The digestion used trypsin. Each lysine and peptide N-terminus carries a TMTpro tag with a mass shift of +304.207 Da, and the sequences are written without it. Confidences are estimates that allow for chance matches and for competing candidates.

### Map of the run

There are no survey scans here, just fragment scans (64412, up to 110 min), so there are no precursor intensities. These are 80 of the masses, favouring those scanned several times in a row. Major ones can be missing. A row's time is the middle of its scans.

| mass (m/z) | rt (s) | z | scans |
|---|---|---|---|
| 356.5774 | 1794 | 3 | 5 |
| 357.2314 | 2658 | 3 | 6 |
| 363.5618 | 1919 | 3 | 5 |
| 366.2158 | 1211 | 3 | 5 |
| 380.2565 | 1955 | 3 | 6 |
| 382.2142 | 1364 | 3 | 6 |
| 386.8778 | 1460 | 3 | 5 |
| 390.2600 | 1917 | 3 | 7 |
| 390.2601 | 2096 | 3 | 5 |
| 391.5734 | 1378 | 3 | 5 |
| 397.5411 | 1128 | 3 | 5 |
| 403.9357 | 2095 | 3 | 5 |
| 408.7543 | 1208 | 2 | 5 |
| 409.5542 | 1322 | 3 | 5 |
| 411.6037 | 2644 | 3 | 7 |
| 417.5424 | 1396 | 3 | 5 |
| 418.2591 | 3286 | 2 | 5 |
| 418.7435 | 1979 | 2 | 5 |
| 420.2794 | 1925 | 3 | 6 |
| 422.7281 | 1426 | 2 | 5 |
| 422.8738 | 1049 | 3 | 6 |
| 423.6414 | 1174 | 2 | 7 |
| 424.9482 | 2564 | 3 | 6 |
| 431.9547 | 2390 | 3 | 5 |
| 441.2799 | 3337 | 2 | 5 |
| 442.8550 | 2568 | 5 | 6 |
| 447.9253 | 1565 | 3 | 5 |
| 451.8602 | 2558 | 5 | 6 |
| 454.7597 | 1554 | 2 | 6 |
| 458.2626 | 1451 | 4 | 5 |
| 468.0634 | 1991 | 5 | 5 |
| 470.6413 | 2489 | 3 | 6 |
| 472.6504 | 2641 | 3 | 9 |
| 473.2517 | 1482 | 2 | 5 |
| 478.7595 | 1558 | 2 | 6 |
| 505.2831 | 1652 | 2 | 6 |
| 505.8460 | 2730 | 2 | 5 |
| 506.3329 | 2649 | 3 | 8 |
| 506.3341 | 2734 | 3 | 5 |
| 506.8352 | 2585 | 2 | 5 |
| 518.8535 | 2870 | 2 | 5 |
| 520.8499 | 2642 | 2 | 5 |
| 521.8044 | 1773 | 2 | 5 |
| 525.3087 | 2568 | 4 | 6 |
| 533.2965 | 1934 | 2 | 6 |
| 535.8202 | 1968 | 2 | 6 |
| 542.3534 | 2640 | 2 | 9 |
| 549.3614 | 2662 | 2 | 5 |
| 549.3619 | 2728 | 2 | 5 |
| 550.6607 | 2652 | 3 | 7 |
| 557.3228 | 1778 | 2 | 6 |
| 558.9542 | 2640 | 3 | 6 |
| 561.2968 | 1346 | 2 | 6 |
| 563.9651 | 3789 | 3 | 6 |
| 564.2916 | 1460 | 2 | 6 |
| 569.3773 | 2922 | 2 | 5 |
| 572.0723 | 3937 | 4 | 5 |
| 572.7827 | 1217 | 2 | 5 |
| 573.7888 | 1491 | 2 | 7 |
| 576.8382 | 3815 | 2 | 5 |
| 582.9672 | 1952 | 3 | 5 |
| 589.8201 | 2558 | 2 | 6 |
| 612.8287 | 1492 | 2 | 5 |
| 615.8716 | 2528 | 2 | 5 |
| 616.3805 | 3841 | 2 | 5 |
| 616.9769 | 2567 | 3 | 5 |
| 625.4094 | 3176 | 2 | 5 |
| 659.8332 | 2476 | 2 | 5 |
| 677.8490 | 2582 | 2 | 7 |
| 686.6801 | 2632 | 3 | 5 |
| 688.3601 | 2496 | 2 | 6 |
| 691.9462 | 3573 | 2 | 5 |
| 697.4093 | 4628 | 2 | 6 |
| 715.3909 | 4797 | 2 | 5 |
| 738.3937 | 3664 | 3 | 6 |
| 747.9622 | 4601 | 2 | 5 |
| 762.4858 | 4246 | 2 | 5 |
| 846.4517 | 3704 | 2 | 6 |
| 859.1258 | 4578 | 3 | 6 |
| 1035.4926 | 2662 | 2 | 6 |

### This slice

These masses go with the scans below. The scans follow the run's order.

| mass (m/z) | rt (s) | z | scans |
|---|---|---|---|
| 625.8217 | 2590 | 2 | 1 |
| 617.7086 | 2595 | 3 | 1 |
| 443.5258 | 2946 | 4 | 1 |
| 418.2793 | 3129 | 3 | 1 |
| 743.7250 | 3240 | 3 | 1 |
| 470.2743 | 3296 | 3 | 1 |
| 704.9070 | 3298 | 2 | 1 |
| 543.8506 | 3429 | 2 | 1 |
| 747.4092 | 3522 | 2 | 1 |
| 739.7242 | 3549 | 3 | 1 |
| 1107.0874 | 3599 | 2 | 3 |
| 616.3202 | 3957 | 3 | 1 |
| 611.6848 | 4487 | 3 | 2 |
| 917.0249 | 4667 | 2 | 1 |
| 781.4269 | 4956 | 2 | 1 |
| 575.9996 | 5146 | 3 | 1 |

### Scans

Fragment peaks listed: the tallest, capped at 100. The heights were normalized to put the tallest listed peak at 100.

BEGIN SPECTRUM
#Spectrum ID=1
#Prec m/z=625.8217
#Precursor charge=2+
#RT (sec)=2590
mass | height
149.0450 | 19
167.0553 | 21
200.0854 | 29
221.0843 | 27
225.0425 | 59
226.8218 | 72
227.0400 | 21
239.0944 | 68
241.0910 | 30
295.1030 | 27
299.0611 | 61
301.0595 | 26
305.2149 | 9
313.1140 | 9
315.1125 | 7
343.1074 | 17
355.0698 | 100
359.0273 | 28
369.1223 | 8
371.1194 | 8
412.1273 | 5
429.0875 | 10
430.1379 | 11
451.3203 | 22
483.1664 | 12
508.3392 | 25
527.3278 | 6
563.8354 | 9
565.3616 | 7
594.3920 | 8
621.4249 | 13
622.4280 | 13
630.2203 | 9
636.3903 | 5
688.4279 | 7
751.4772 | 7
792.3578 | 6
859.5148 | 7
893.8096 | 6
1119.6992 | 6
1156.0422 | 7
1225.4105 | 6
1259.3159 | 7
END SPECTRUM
Peaks accounted for: -
First choice: no peptide assigned

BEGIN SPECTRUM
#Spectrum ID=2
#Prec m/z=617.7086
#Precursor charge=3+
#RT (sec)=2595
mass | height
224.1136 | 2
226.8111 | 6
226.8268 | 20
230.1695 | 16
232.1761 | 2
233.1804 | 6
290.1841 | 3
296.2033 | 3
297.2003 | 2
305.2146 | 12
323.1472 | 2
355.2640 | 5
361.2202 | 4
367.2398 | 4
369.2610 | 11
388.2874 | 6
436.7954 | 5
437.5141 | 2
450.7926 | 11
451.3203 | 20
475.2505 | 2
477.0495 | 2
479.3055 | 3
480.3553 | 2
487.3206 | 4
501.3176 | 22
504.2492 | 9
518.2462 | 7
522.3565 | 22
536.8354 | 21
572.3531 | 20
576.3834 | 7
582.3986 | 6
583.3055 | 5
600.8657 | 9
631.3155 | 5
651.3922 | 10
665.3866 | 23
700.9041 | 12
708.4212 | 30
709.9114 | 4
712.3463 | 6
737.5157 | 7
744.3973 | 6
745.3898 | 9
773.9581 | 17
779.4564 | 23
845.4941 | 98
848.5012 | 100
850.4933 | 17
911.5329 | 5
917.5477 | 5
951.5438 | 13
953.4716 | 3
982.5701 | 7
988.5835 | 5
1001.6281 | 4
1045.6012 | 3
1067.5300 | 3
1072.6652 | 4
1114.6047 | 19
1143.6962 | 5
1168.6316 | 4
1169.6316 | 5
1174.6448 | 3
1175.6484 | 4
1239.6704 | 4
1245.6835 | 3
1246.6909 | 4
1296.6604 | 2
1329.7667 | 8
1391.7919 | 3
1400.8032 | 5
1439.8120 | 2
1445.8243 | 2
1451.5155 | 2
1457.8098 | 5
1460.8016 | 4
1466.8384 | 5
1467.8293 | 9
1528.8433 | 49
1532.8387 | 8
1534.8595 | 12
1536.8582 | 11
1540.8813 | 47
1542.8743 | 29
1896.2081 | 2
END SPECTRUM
Peaks accounted for: y4 (708.42); b7^2+ (665.39); y5 (779.46); y2 (522.36); b3^2+ (501.32); b4^2+ (536.84); b5^2+ (572.35); y1 (451.32); y8 (1114.60); y6 (850.49); y7 (951.54); b8^2+ (700.90); whole tag (305.21); b2^2+ (450.79); b1^2+ (369.26); b6^2+ (600.87); b7 (1329.77); b1 (737.52); b5 (1143.70); b8 (1400.80); b3 (1001.63); b4 (1072.67)
First choice: KYTAAGEAK
Confidence: 99%

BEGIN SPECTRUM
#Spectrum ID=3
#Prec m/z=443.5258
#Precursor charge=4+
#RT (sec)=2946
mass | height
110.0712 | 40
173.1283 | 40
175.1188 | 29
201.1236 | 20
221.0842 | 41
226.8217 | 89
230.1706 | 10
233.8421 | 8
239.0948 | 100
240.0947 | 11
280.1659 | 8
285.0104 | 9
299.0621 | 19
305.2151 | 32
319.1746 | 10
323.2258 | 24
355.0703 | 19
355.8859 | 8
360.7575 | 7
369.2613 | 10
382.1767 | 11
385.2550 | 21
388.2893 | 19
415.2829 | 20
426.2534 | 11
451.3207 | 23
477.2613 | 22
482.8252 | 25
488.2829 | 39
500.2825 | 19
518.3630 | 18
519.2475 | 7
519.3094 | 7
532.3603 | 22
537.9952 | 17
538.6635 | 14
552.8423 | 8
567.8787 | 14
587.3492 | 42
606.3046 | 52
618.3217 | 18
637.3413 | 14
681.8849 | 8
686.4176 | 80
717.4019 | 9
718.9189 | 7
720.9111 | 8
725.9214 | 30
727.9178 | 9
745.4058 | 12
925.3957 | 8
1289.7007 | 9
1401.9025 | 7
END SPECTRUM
Peaks accounted for: whole tag (305.22); y1 (175.12); b3^2+ (482.83); b4^2+ (532.36); y5 (637.34); b5^2+ (567.88); y5^2+ (319.17); b1^2+ (369.26)
First choice: KARVAYEAVR
Confidence: 50%

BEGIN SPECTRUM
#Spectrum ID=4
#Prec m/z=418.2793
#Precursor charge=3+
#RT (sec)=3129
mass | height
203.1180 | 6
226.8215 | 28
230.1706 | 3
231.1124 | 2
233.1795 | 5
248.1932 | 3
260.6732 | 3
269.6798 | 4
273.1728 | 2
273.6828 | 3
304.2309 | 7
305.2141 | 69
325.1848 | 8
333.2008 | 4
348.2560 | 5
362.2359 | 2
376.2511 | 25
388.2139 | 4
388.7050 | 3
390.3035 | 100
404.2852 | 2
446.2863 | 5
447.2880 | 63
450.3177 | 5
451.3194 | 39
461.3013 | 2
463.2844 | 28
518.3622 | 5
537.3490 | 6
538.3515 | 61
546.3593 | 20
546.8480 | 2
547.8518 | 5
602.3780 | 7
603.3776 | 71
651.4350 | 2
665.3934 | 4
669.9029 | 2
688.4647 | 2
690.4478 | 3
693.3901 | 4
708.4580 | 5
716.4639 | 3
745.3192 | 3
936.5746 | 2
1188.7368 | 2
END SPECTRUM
Peaks accounted for: -
First choice: none found

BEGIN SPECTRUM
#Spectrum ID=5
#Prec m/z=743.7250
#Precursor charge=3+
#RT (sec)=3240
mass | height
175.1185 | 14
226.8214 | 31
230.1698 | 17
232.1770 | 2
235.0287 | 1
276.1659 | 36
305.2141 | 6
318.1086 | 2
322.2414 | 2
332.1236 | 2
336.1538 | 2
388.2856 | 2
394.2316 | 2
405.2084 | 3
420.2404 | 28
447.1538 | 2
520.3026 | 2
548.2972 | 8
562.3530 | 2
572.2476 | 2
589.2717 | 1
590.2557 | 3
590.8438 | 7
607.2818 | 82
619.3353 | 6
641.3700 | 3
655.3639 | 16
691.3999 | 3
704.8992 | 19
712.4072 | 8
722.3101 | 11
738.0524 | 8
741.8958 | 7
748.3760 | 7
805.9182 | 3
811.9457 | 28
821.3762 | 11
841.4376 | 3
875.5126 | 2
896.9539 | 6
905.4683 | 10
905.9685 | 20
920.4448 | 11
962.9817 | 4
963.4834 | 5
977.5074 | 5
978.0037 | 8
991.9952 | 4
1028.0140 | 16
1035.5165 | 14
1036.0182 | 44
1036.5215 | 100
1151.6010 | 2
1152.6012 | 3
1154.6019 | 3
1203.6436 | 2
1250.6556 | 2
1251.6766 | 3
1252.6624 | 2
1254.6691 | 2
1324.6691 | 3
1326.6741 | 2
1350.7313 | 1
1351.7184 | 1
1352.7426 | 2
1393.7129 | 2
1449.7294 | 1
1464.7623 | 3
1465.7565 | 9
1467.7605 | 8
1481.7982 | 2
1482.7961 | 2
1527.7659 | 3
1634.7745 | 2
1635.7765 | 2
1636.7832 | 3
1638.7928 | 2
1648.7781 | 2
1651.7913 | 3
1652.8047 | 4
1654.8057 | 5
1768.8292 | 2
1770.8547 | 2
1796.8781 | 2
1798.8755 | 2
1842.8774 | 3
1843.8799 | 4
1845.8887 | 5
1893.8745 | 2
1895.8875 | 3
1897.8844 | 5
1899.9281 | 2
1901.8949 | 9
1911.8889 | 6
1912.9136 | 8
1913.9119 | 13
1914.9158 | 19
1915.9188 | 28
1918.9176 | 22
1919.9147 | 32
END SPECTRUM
Peaks accounted for: y4 (607.28); y2 (276.17); b1 (420.24); b9^2+ (811.95); y12^2+ iso1 (905.97); b7^2+ (704.90); b6^2+ (655.36); y1 (175.12); y7 (920.44); y5 (722.31); y6 (821.38); y12^2+ (905.47); precursor-17^3+ (738.05); b11^2+ iso1 (978.00); b2 (548.30); b4 (748.38); b5^2+ (590.84); y12-17^2+ (896.95); b3 (619.34); whole tag (305.21); b11^2+ (977.51); y11^2+ (841.44); y3 (405.21); y9-17 (1464.76); y4-17 (590.26); y10^2+ (805.92); y9 iso1 (1482.80); a2 (520.30); y9 (1481.80); y4-18 (589.27)
First choice: DQAEKEVVDW[+15.9949]ETR
Confidence: 90%

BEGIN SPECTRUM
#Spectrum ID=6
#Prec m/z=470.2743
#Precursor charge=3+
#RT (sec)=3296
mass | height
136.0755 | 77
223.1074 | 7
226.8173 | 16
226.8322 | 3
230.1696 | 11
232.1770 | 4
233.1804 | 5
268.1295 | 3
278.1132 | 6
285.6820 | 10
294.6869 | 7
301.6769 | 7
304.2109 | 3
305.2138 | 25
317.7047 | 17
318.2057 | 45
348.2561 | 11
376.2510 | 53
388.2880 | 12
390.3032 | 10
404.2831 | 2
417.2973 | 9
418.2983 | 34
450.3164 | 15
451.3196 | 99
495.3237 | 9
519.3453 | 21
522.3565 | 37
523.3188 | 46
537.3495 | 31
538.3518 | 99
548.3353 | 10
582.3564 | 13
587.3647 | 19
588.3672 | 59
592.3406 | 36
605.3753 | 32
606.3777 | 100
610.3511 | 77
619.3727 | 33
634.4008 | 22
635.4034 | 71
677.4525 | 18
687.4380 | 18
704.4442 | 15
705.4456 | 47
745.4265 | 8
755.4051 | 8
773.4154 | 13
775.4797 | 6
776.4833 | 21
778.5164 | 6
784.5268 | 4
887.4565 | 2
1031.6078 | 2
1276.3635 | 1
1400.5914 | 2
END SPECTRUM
Peaks accounted for: y1 (451.32); b3 (610.35); immonium Y (136.08); b1 (376.25); b2 (523.32); y2 (522.36); b3-18 (592.34); y3-17 (619.37); whole tag (305.21); a3 (582.36); b4 (773.42); a1 (348.26); a2 (495.32); b4-18 (755.41); b5 (887.46)
First choice: AFSYNAK
Confidence: 99%

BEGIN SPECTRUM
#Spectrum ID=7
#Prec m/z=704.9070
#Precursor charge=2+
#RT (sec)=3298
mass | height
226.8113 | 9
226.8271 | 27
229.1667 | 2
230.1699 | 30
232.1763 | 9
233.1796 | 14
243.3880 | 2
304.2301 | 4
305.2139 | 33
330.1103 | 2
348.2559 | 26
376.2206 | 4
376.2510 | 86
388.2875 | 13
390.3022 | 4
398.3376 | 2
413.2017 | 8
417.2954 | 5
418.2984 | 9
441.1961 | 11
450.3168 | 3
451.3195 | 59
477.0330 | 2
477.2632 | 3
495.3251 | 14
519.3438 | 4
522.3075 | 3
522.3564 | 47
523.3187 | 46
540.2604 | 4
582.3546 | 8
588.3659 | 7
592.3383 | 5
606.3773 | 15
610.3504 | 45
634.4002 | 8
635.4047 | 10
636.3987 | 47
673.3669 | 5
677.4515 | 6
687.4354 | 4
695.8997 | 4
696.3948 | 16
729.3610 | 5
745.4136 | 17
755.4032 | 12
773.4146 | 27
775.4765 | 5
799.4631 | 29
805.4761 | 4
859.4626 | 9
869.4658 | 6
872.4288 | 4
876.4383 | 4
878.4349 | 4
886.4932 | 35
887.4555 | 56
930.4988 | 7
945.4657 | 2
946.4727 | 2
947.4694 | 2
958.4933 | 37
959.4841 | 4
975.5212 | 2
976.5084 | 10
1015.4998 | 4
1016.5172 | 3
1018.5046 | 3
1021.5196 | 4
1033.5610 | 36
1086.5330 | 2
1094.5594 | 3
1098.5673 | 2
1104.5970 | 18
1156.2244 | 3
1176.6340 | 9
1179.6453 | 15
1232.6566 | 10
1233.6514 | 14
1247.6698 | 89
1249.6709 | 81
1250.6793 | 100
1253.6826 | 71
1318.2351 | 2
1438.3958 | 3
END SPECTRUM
The same neutral mass as scan 6, at another charge and at about the same time. Shared peaks include scan 6's b1, b2, b3, b4, b5, y1 and y2.
Peaks accounted for: b1 (376.25); y1 (451.32); b5 (887.46); y2 (522.36); y3 (636.40); b2 (523.32); b3 (610.35); b6 (958.49); y6 (1033.56); y5 (886.49); whole tag (305.21); y4 (799.46); b4 (773.41); a1 (348.26); a4 (745.41); precursor-17^2+ (696.39); a2 (495.33); b4-18 (755.40); a5 (859.46); a3 (582.35); a6 (930.50); y5-17 (869.47); b3-18 (592.34); precursor-18^2+ (695.90)
First choice: AFSYNAK
Confidence: 99%

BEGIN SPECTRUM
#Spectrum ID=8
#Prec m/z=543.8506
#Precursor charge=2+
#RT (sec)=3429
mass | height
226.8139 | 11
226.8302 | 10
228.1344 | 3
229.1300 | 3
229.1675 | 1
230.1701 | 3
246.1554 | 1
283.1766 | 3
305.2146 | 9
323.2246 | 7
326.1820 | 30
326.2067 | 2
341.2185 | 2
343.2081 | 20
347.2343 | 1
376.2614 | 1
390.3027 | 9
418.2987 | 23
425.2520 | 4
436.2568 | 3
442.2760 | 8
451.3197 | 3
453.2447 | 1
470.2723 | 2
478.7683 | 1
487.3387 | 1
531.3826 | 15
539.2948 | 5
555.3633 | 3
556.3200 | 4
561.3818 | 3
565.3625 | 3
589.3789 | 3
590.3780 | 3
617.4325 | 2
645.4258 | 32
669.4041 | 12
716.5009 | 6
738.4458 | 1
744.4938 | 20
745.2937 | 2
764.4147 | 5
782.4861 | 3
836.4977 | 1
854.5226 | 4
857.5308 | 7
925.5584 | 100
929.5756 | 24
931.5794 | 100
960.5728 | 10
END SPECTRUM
Peaks accounted for: b3 (645.43); y3-17 (326.18); b1 (418.30); b4 (744.49); y3 (343.21); b2 (531.38); y6 (669.40); whole tag (305.21); a1 (390.30); y4 (442.28); a4 (716.50); y5-17 (539.29); y5 (556.32); y4-17 (425.25); y2-17 (229.13); a3 (617.43); y2 (246.16)
First choice: IINVPAR
Confidence: 99%

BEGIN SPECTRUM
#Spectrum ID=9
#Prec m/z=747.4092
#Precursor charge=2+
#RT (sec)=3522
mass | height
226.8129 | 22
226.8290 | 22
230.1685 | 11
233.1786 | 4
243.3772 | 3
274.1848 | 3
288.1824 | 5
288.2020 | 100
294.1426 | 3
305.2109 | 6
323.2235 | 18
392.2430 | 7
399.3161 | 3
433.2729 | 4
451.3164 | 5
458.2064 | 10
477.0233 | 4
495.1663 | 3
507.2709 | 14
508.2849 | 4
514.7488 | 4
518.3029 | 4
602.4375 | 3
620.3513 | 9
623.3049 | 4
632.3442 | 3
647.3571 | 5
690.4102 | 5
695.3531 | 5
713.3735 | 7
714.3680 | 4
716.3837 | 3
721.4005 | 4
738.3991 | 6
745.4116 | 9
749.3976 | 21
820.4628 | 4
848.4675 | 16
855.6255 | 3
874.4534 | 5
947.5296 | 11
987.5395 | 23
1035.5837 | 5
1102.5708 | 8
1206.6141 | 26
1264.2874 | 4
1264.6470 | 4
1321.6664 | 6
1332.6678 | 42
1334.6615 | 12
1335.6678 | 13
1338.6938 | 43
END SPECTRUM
Peaks accounted for: y2 (288.20); b9 (1206.61); y9 (987.54); b4 (749.40); b5 (848.47); b2 (507.27); b6 (947.53); y7 (745.41); b3 (620.35); y10 (1102.57); b1 (392.24); whole tag (305.21); precursor-18^2+ (738.40); y8 (874.45); a4 (721.40); a5 (820.46)
First choice: SDIEVVSGDIR
Confidence: 99%

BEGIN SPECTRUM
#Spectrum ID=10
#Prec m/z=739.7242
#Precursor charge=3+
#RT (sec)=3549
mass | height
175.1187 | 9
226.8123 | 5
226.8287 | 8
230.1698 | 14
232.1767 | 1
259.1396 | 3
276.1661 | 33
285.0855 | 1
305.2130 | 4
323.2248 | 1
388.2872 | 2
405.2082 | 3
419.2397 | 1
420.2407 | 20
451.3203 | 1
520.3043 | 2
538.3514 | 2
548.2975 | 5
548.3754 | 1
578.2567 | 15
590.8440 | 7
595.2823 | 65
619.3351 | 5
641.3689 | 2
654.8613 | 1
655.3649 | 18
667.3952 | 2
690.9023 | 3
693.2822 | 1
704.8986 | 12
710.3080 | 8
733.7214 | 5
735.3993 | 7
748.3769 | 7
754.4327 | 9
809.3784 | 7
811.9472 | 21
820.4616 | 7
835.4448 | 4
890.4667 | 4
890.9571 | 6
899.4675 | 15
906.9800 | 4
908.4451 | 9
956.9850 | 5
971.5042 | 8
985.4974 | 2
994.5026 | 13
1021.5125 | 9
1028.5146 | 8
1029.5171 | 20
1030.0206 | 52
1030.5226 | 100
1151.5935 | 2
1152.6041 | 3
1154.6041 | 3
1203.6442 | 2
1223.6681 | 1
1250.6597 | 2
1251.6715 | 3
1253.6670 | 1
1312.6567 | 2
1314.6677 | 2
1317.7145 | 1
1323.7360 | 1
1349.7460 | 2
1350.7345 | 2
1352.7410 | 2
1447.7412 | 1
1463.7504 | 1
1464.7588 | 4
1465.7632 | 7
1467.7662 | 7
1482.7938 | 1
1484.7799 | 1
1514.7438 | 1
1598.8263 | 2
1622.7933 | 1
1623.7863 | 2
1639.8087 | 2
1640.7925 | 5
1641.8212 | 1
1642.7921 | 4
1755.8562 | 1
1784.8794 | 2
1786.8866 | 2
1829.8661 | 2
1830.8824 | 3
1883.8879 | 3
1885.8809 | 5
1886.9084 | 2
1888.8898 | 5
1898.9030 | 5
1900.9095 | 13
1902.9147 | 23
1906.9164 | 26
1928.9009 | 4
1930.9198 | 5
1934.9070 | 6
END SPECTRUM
Compared with scan 5, the neutral mass is about 12.00 Da lighter. Shared peaks include scan 5's b4, b5^2+, b6^2+, b7^2+, b9^2+, y1, y2 and y3. Shifted by that mass, divided by the ion's charge: scan 5's b11^2+ to 971.50, y4 to 595.28, y5 to 710.31, y6 to 809.38, y7 to 908.45.
Peaks accounted for: y4 (595.28); y2 (276.17); b9^2+ (811.95); b1 (420.24); b6^2+ (655.36); y4-17 (578.26); y12^2+ (899.47); b7^2+ (704.90); y7 (908.45); y1 (175.12); b8^2+ (754.43); y5 (710.31); b11^2+ (971.50); b4 (748.38); y6 (809.38); b5^2+ (590.84); y9^2+ (735.40); y12-17^2+ (890.96); b2 (548.30); precursor-18^3+ (733.72); b3 (619.34); y12-18^2+ (890.47); b10^2+ (906.98); whole tag (305.21); y11^2+ (835.44); y3 (405.21); y2-17 (259.14); a2 (520.30); y10 (1598.83); y5-17 (693.28)
First choice: DQAEKEVVDW[+3.9949]ETR
Confidence: 90%

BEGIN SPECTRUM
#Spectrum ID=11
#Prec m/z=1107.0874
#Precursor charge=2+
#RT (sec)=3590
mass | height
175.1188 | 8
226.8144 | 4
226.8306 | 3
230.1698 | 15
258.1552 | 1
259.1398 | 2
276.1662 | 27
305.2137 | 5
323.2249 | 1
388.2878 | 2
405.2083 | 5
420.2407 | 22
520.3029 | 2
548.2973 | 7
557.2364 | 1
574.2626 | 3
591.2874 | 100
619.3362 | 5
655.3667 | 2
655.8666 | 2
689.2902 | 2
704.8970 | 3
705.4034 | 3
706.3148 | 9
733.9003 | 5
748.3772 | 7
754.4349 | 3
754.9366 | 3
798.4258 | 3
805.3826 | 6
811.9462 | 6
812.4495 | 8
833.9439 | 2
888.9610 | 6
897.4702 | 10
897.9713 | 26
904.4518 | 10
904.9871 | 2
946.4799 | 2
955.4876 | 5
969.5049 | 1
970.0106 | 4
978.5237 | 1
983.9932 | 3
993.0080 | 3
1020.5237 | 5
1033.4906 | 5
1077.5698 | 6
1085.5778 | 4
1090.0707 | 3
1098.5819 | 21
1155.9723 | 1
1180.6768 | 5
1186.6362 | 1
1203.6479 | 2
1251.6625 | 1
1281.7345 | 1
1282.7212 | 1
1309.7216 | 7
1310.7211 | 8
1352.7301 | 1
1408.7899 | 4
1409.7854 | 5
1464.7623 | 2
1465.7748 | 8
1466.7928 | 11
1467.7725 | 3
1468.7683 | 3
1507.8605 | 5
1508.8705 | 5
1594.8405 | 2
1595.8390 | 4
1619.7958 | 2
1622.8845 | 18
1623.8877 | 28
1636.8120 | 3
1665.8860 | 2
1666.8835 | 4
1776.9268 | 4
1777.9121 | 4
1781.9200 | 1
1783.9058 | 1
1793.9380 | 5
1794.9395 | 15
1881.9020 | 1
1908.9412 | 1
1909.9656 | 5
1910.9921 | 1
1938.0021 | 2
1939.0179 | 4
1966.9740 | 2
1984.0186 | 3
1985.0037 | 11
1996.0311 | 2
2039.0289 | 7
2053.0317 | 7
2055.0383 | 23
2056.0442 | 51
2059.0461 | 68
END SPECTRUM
Compared with scan 10, this peptide measures about 3.99 Da lighter. Recurring here: scan 10's b4, b6^2+, b7^2+, b8^2+, b9^2+, y1, y2 and y3. Moved by the same mass, divided by the ion's charge: scan 10's b10^2+ to 904.99, b11^2+ to 969.50, y4 to 591.29, y5 to 706.31, y6 to 805.38.
Peaks accounted for: y4 (591.29); b9 iso1 (1623.89); y2 (276.17); b1 (420.24); precursor-17^2+ (1098.58); b9 (1622.88); y12^2+ (897.47); y7 (904.45); y5 (706.31); y1 (175.12); b9^2+ iso1 (812.45); b6 iso1 (1310.72); b4 (748.38); b6 (1309.72); b2 (548.30); y6 (805.38); b9^2+ (811.95); y12-17^2+ (888.96); b3 (619.34); y12 (1793.94); y8 (1033.49); y3 (405.21); b8 iso1 (1508.87); b5 (1180.68); whole tag (305.21); b7 iso1 (1409.79); b8 (1507.86); b7 (1408.79); b11 iso1 (1939.02); y10 iso1 (1595.84); b8^2+ iso1 (754.94); b7^2+ iso1 (705.40); b8^2+ (754.43); b7^2+ (704.90); y4-17 (574.26); y10 (1594.84); y11 (1665.89); b6^2+ iso1 (655.87); y2-17 (259.14); b11 (1938.00); b6^2+ (655.37); y5-17 (689.29); a2 (520.30); b10^2+ (904.99); b11^2+ (969.50); a6 (1281.73); y2-18 (258.16)
First choice: DQAEKEVVDWETR
Confidence: 99%

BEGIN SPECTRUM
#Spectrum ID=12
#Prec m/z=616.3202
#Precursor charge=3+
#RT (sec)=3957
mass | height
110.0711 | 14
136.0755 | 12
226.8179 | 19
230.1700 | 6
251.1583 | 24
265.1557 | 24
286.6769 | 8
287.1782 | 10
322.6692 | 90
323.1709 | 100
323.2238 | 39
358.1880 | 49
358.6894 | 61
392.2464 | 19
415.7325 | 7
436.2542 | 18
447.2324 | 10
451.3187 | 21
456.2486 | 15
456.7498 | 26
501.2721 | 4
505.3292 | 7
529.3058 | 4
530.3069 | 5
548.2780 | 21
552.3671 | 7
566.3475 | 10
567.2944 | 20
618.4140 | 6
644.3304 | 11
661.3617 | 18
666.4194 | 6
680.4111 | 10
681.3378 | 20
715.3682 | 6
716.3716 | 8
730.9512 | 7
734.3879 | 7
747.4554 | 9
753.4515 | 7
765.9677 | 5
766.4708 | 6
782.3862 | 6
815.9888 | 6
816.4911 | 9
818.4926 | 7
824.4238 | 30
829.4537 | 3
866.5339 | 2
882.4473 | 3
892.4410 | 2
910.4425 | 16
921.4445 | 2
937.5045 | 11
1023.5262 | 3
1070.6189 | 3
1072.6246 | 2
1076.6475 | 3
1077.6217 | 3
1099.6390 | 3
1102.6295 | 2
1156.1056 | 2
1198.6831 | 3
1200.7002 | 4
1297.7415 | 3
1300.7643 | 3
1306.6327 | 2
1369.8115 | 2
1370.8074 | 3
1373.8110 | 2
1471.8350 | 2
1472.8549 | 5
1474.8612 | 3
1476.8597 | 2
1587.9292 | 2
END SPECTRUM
Peaks accounted for: y6-17^2+ (322.67); y7 (824.42); y5 (548.28); b2 (567.29); b3 (681.34); y6 (661.36); b1 (436.25); b5 (910.44); immonium Y (136.08); y8 (937.50); y6-17 (644.33); y4 (447.23); b4 (782.39); a5 (882.45); b6 (1023.53); b5-18 (892.44)
First choice: MMNTQIYITGTNR
Confidence: 99%

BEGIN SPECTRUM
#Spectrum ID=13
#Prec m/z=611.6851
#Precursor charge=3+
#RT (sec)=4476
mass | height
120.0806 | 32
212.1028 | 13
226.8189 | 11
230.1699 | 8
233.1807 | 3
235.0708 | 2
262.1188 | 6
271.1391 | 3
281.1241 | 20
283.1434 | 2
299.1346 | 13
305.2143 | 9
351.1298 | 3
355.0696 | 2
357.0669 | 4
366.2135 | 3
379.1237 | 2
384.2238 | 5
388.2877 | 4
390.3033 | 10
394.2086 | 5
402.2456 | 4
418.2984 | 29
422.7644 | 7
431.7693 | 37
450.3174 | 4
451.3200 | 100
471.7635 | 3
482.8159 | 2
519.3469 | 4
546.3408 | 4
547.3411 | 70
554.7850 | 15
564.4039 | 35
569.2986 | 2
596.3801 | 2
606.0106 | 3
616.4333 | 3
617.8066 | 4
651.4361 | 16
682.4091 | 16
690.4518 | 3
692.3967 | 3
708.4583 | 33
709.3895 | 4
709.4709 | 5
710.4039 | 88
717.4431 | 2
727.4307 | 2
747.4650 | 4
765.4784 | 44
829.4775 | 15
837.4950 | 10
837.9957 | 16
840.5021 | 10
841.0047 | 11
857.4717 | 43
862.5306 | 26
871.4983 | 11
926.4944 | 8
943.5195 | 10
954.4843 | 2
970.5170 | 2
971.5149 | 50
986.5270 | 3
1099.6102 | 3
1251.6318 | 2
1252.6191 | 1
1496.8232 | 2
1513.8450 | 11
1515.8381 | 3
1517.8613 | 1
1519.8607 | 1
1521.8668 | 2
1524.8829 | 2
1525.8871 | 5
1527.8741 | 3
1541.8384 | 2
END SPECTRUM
Peaks accounted for: y1 (451.32); b3 (710.40); b2 (547.34); b5 (971.51); y5 (765.48); b4 (857.47); y6^2+ (431.77); y2 (564.40); y4 (708.46); immonium F (120.08); b1 (418.30); y6 (862.53); a3 (682.41); y3 (651.44); a4 (829.48); PGGS internal (299.13); NP internal (212.10); a1 (390.30); a5 (943.52); whole tag (305.21); y6-18^2+ (422.76); FN internal (262.12); a2 (519.35); y5-18 (747.47); b3-18 (692.40); precursor-17^3+ (606.01); y4-18 (690.45); b5-17 (954.48); b9-18 (1251.63); b9-17 (1252.62)
First choice: IEYFNPGGSIK
Confidence: 99%

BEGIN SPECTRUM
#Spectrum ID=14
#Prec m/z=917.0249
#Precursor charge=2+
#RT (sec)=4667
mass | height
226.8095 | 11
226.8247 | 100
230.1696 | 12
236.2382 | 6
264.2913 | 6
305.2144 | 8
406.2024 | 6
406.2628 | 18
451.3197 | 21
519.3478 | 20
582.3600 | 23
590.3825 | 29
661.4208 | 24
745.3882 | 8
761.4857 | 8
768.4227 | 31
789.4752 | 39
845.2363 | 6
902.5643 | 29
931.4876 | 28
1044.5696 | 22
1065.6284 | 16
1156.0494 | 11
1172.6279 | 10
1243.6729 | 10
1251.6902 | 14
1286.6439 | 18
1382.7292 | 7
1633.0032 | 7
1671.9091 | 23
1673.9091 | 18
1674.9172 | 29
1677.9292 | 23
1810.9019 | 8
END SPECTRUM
Peaks accounted for: b5 (789.48); y4 (768.42); b6 (902.56); b3 (590.38); y5 (931.49); b4 (661.42); y2 (582.36); y6 (1044.57); y1 (451.32); b2 (519.35); b1 (406.26); b7 (1065.63); b9 (1251.69); y7 (1172.63); y8 (1243.67); a5 (761.49); whole tag (305.21); b10 (1382.73)
First choice: TLAAQLYGEMK
Confidence: 99%

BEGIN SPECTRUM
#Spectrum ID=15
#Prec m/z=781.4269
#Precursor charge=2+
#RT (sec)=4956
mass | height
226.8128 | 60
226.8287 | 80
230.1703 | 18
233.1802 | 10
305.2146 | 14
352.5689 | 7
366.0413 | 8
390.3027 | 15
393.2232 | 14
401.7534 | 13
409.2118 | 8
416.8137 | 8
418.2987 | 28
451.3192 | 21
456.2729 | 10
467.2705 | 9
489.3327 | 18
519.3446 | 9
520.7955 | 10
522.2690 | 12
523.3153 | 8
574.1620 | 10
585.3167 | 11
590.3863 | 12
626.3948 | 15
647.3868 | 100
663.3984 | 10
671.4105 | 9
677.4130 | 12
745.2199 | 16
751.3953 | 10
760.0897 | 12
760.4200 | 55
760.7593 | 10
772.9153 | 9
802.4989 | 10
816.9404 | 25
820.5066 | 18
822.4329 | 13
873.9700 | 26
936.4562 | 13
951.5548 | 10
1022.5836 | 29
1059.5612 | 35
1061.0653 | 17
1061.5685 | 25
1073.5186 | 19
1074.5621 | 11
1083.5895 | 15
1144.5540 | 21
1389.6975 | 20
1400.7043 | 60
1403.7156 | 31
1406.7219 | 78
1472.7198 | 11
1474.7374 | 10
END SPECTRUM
Peaks accounted for: b6-18 (1022.58); b1 (418.30); y9 (1144.55); y8 (1073.52); b2 (489.33); a1 (390.30); b3 (626.39); y3 (393.22); whole tag (305.21); y7 (936.46); y4 (522.27); b7^2+ (585.32); b6^2+ (520.80); b5^2+ (456.27); precursor-17^2+ (772.92)
First choice: LAHWVEEFAR
Confidence: 99%

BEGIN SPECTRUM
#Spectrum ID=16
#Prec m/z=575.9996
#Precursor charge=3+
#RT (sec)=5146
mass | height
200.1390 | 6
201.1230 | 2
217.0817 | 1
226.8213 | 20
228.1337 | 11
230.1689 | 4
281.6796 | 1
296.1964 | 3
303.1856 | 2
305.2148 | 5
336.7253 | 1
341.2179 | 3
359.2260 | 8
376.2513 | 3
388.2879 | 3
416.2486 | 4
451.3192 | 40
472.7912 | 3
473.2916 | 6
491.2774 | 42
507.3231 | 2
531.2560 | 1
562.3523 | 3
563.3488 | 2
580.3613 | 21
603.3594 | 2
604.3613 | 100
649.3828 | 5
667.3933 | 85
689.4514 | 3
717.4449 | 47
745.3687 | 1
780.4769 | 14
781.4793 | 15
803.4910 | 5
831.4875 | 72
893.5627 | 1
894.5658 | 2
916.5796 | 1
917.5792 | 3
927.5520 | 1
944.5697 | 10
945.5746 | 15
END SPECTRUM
Peaks accounted for: -
First choice: unidentified

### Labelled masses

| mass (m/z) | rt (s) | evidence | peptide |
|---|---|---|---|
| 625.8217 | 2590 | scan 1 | unknown |
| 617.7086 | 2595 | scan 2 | KYTAAGEAK |
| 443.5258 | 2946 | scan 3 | KARVAYEAVR (uncertain) |
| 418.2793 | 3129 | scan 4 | unknown |
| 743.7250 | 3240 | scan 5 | DQAEKEVVDW[+15.9949]ETR |
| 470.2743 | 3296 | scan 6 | AFSYNAK |
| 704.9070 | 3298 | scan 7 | AFSYNAK |
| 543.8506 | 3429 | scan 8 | IINVPAR |
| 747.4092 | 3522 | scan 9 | SDIEVVSGDIR |
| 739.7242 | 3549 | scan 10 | DQAEKEVVDW[+3.9949]ETR |
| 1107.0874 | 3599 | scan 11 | DQAEKEVVDWETR |
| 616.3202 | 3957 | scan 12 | MMNTQIYITGTNR |
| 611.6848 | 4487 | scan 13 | IEYFNPGGSIK |
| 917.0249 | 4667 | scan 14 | TLAAQLYGEMK |
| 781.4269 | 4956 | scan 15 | LAHWVEEFAR |
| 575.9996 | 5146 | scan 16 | unknown |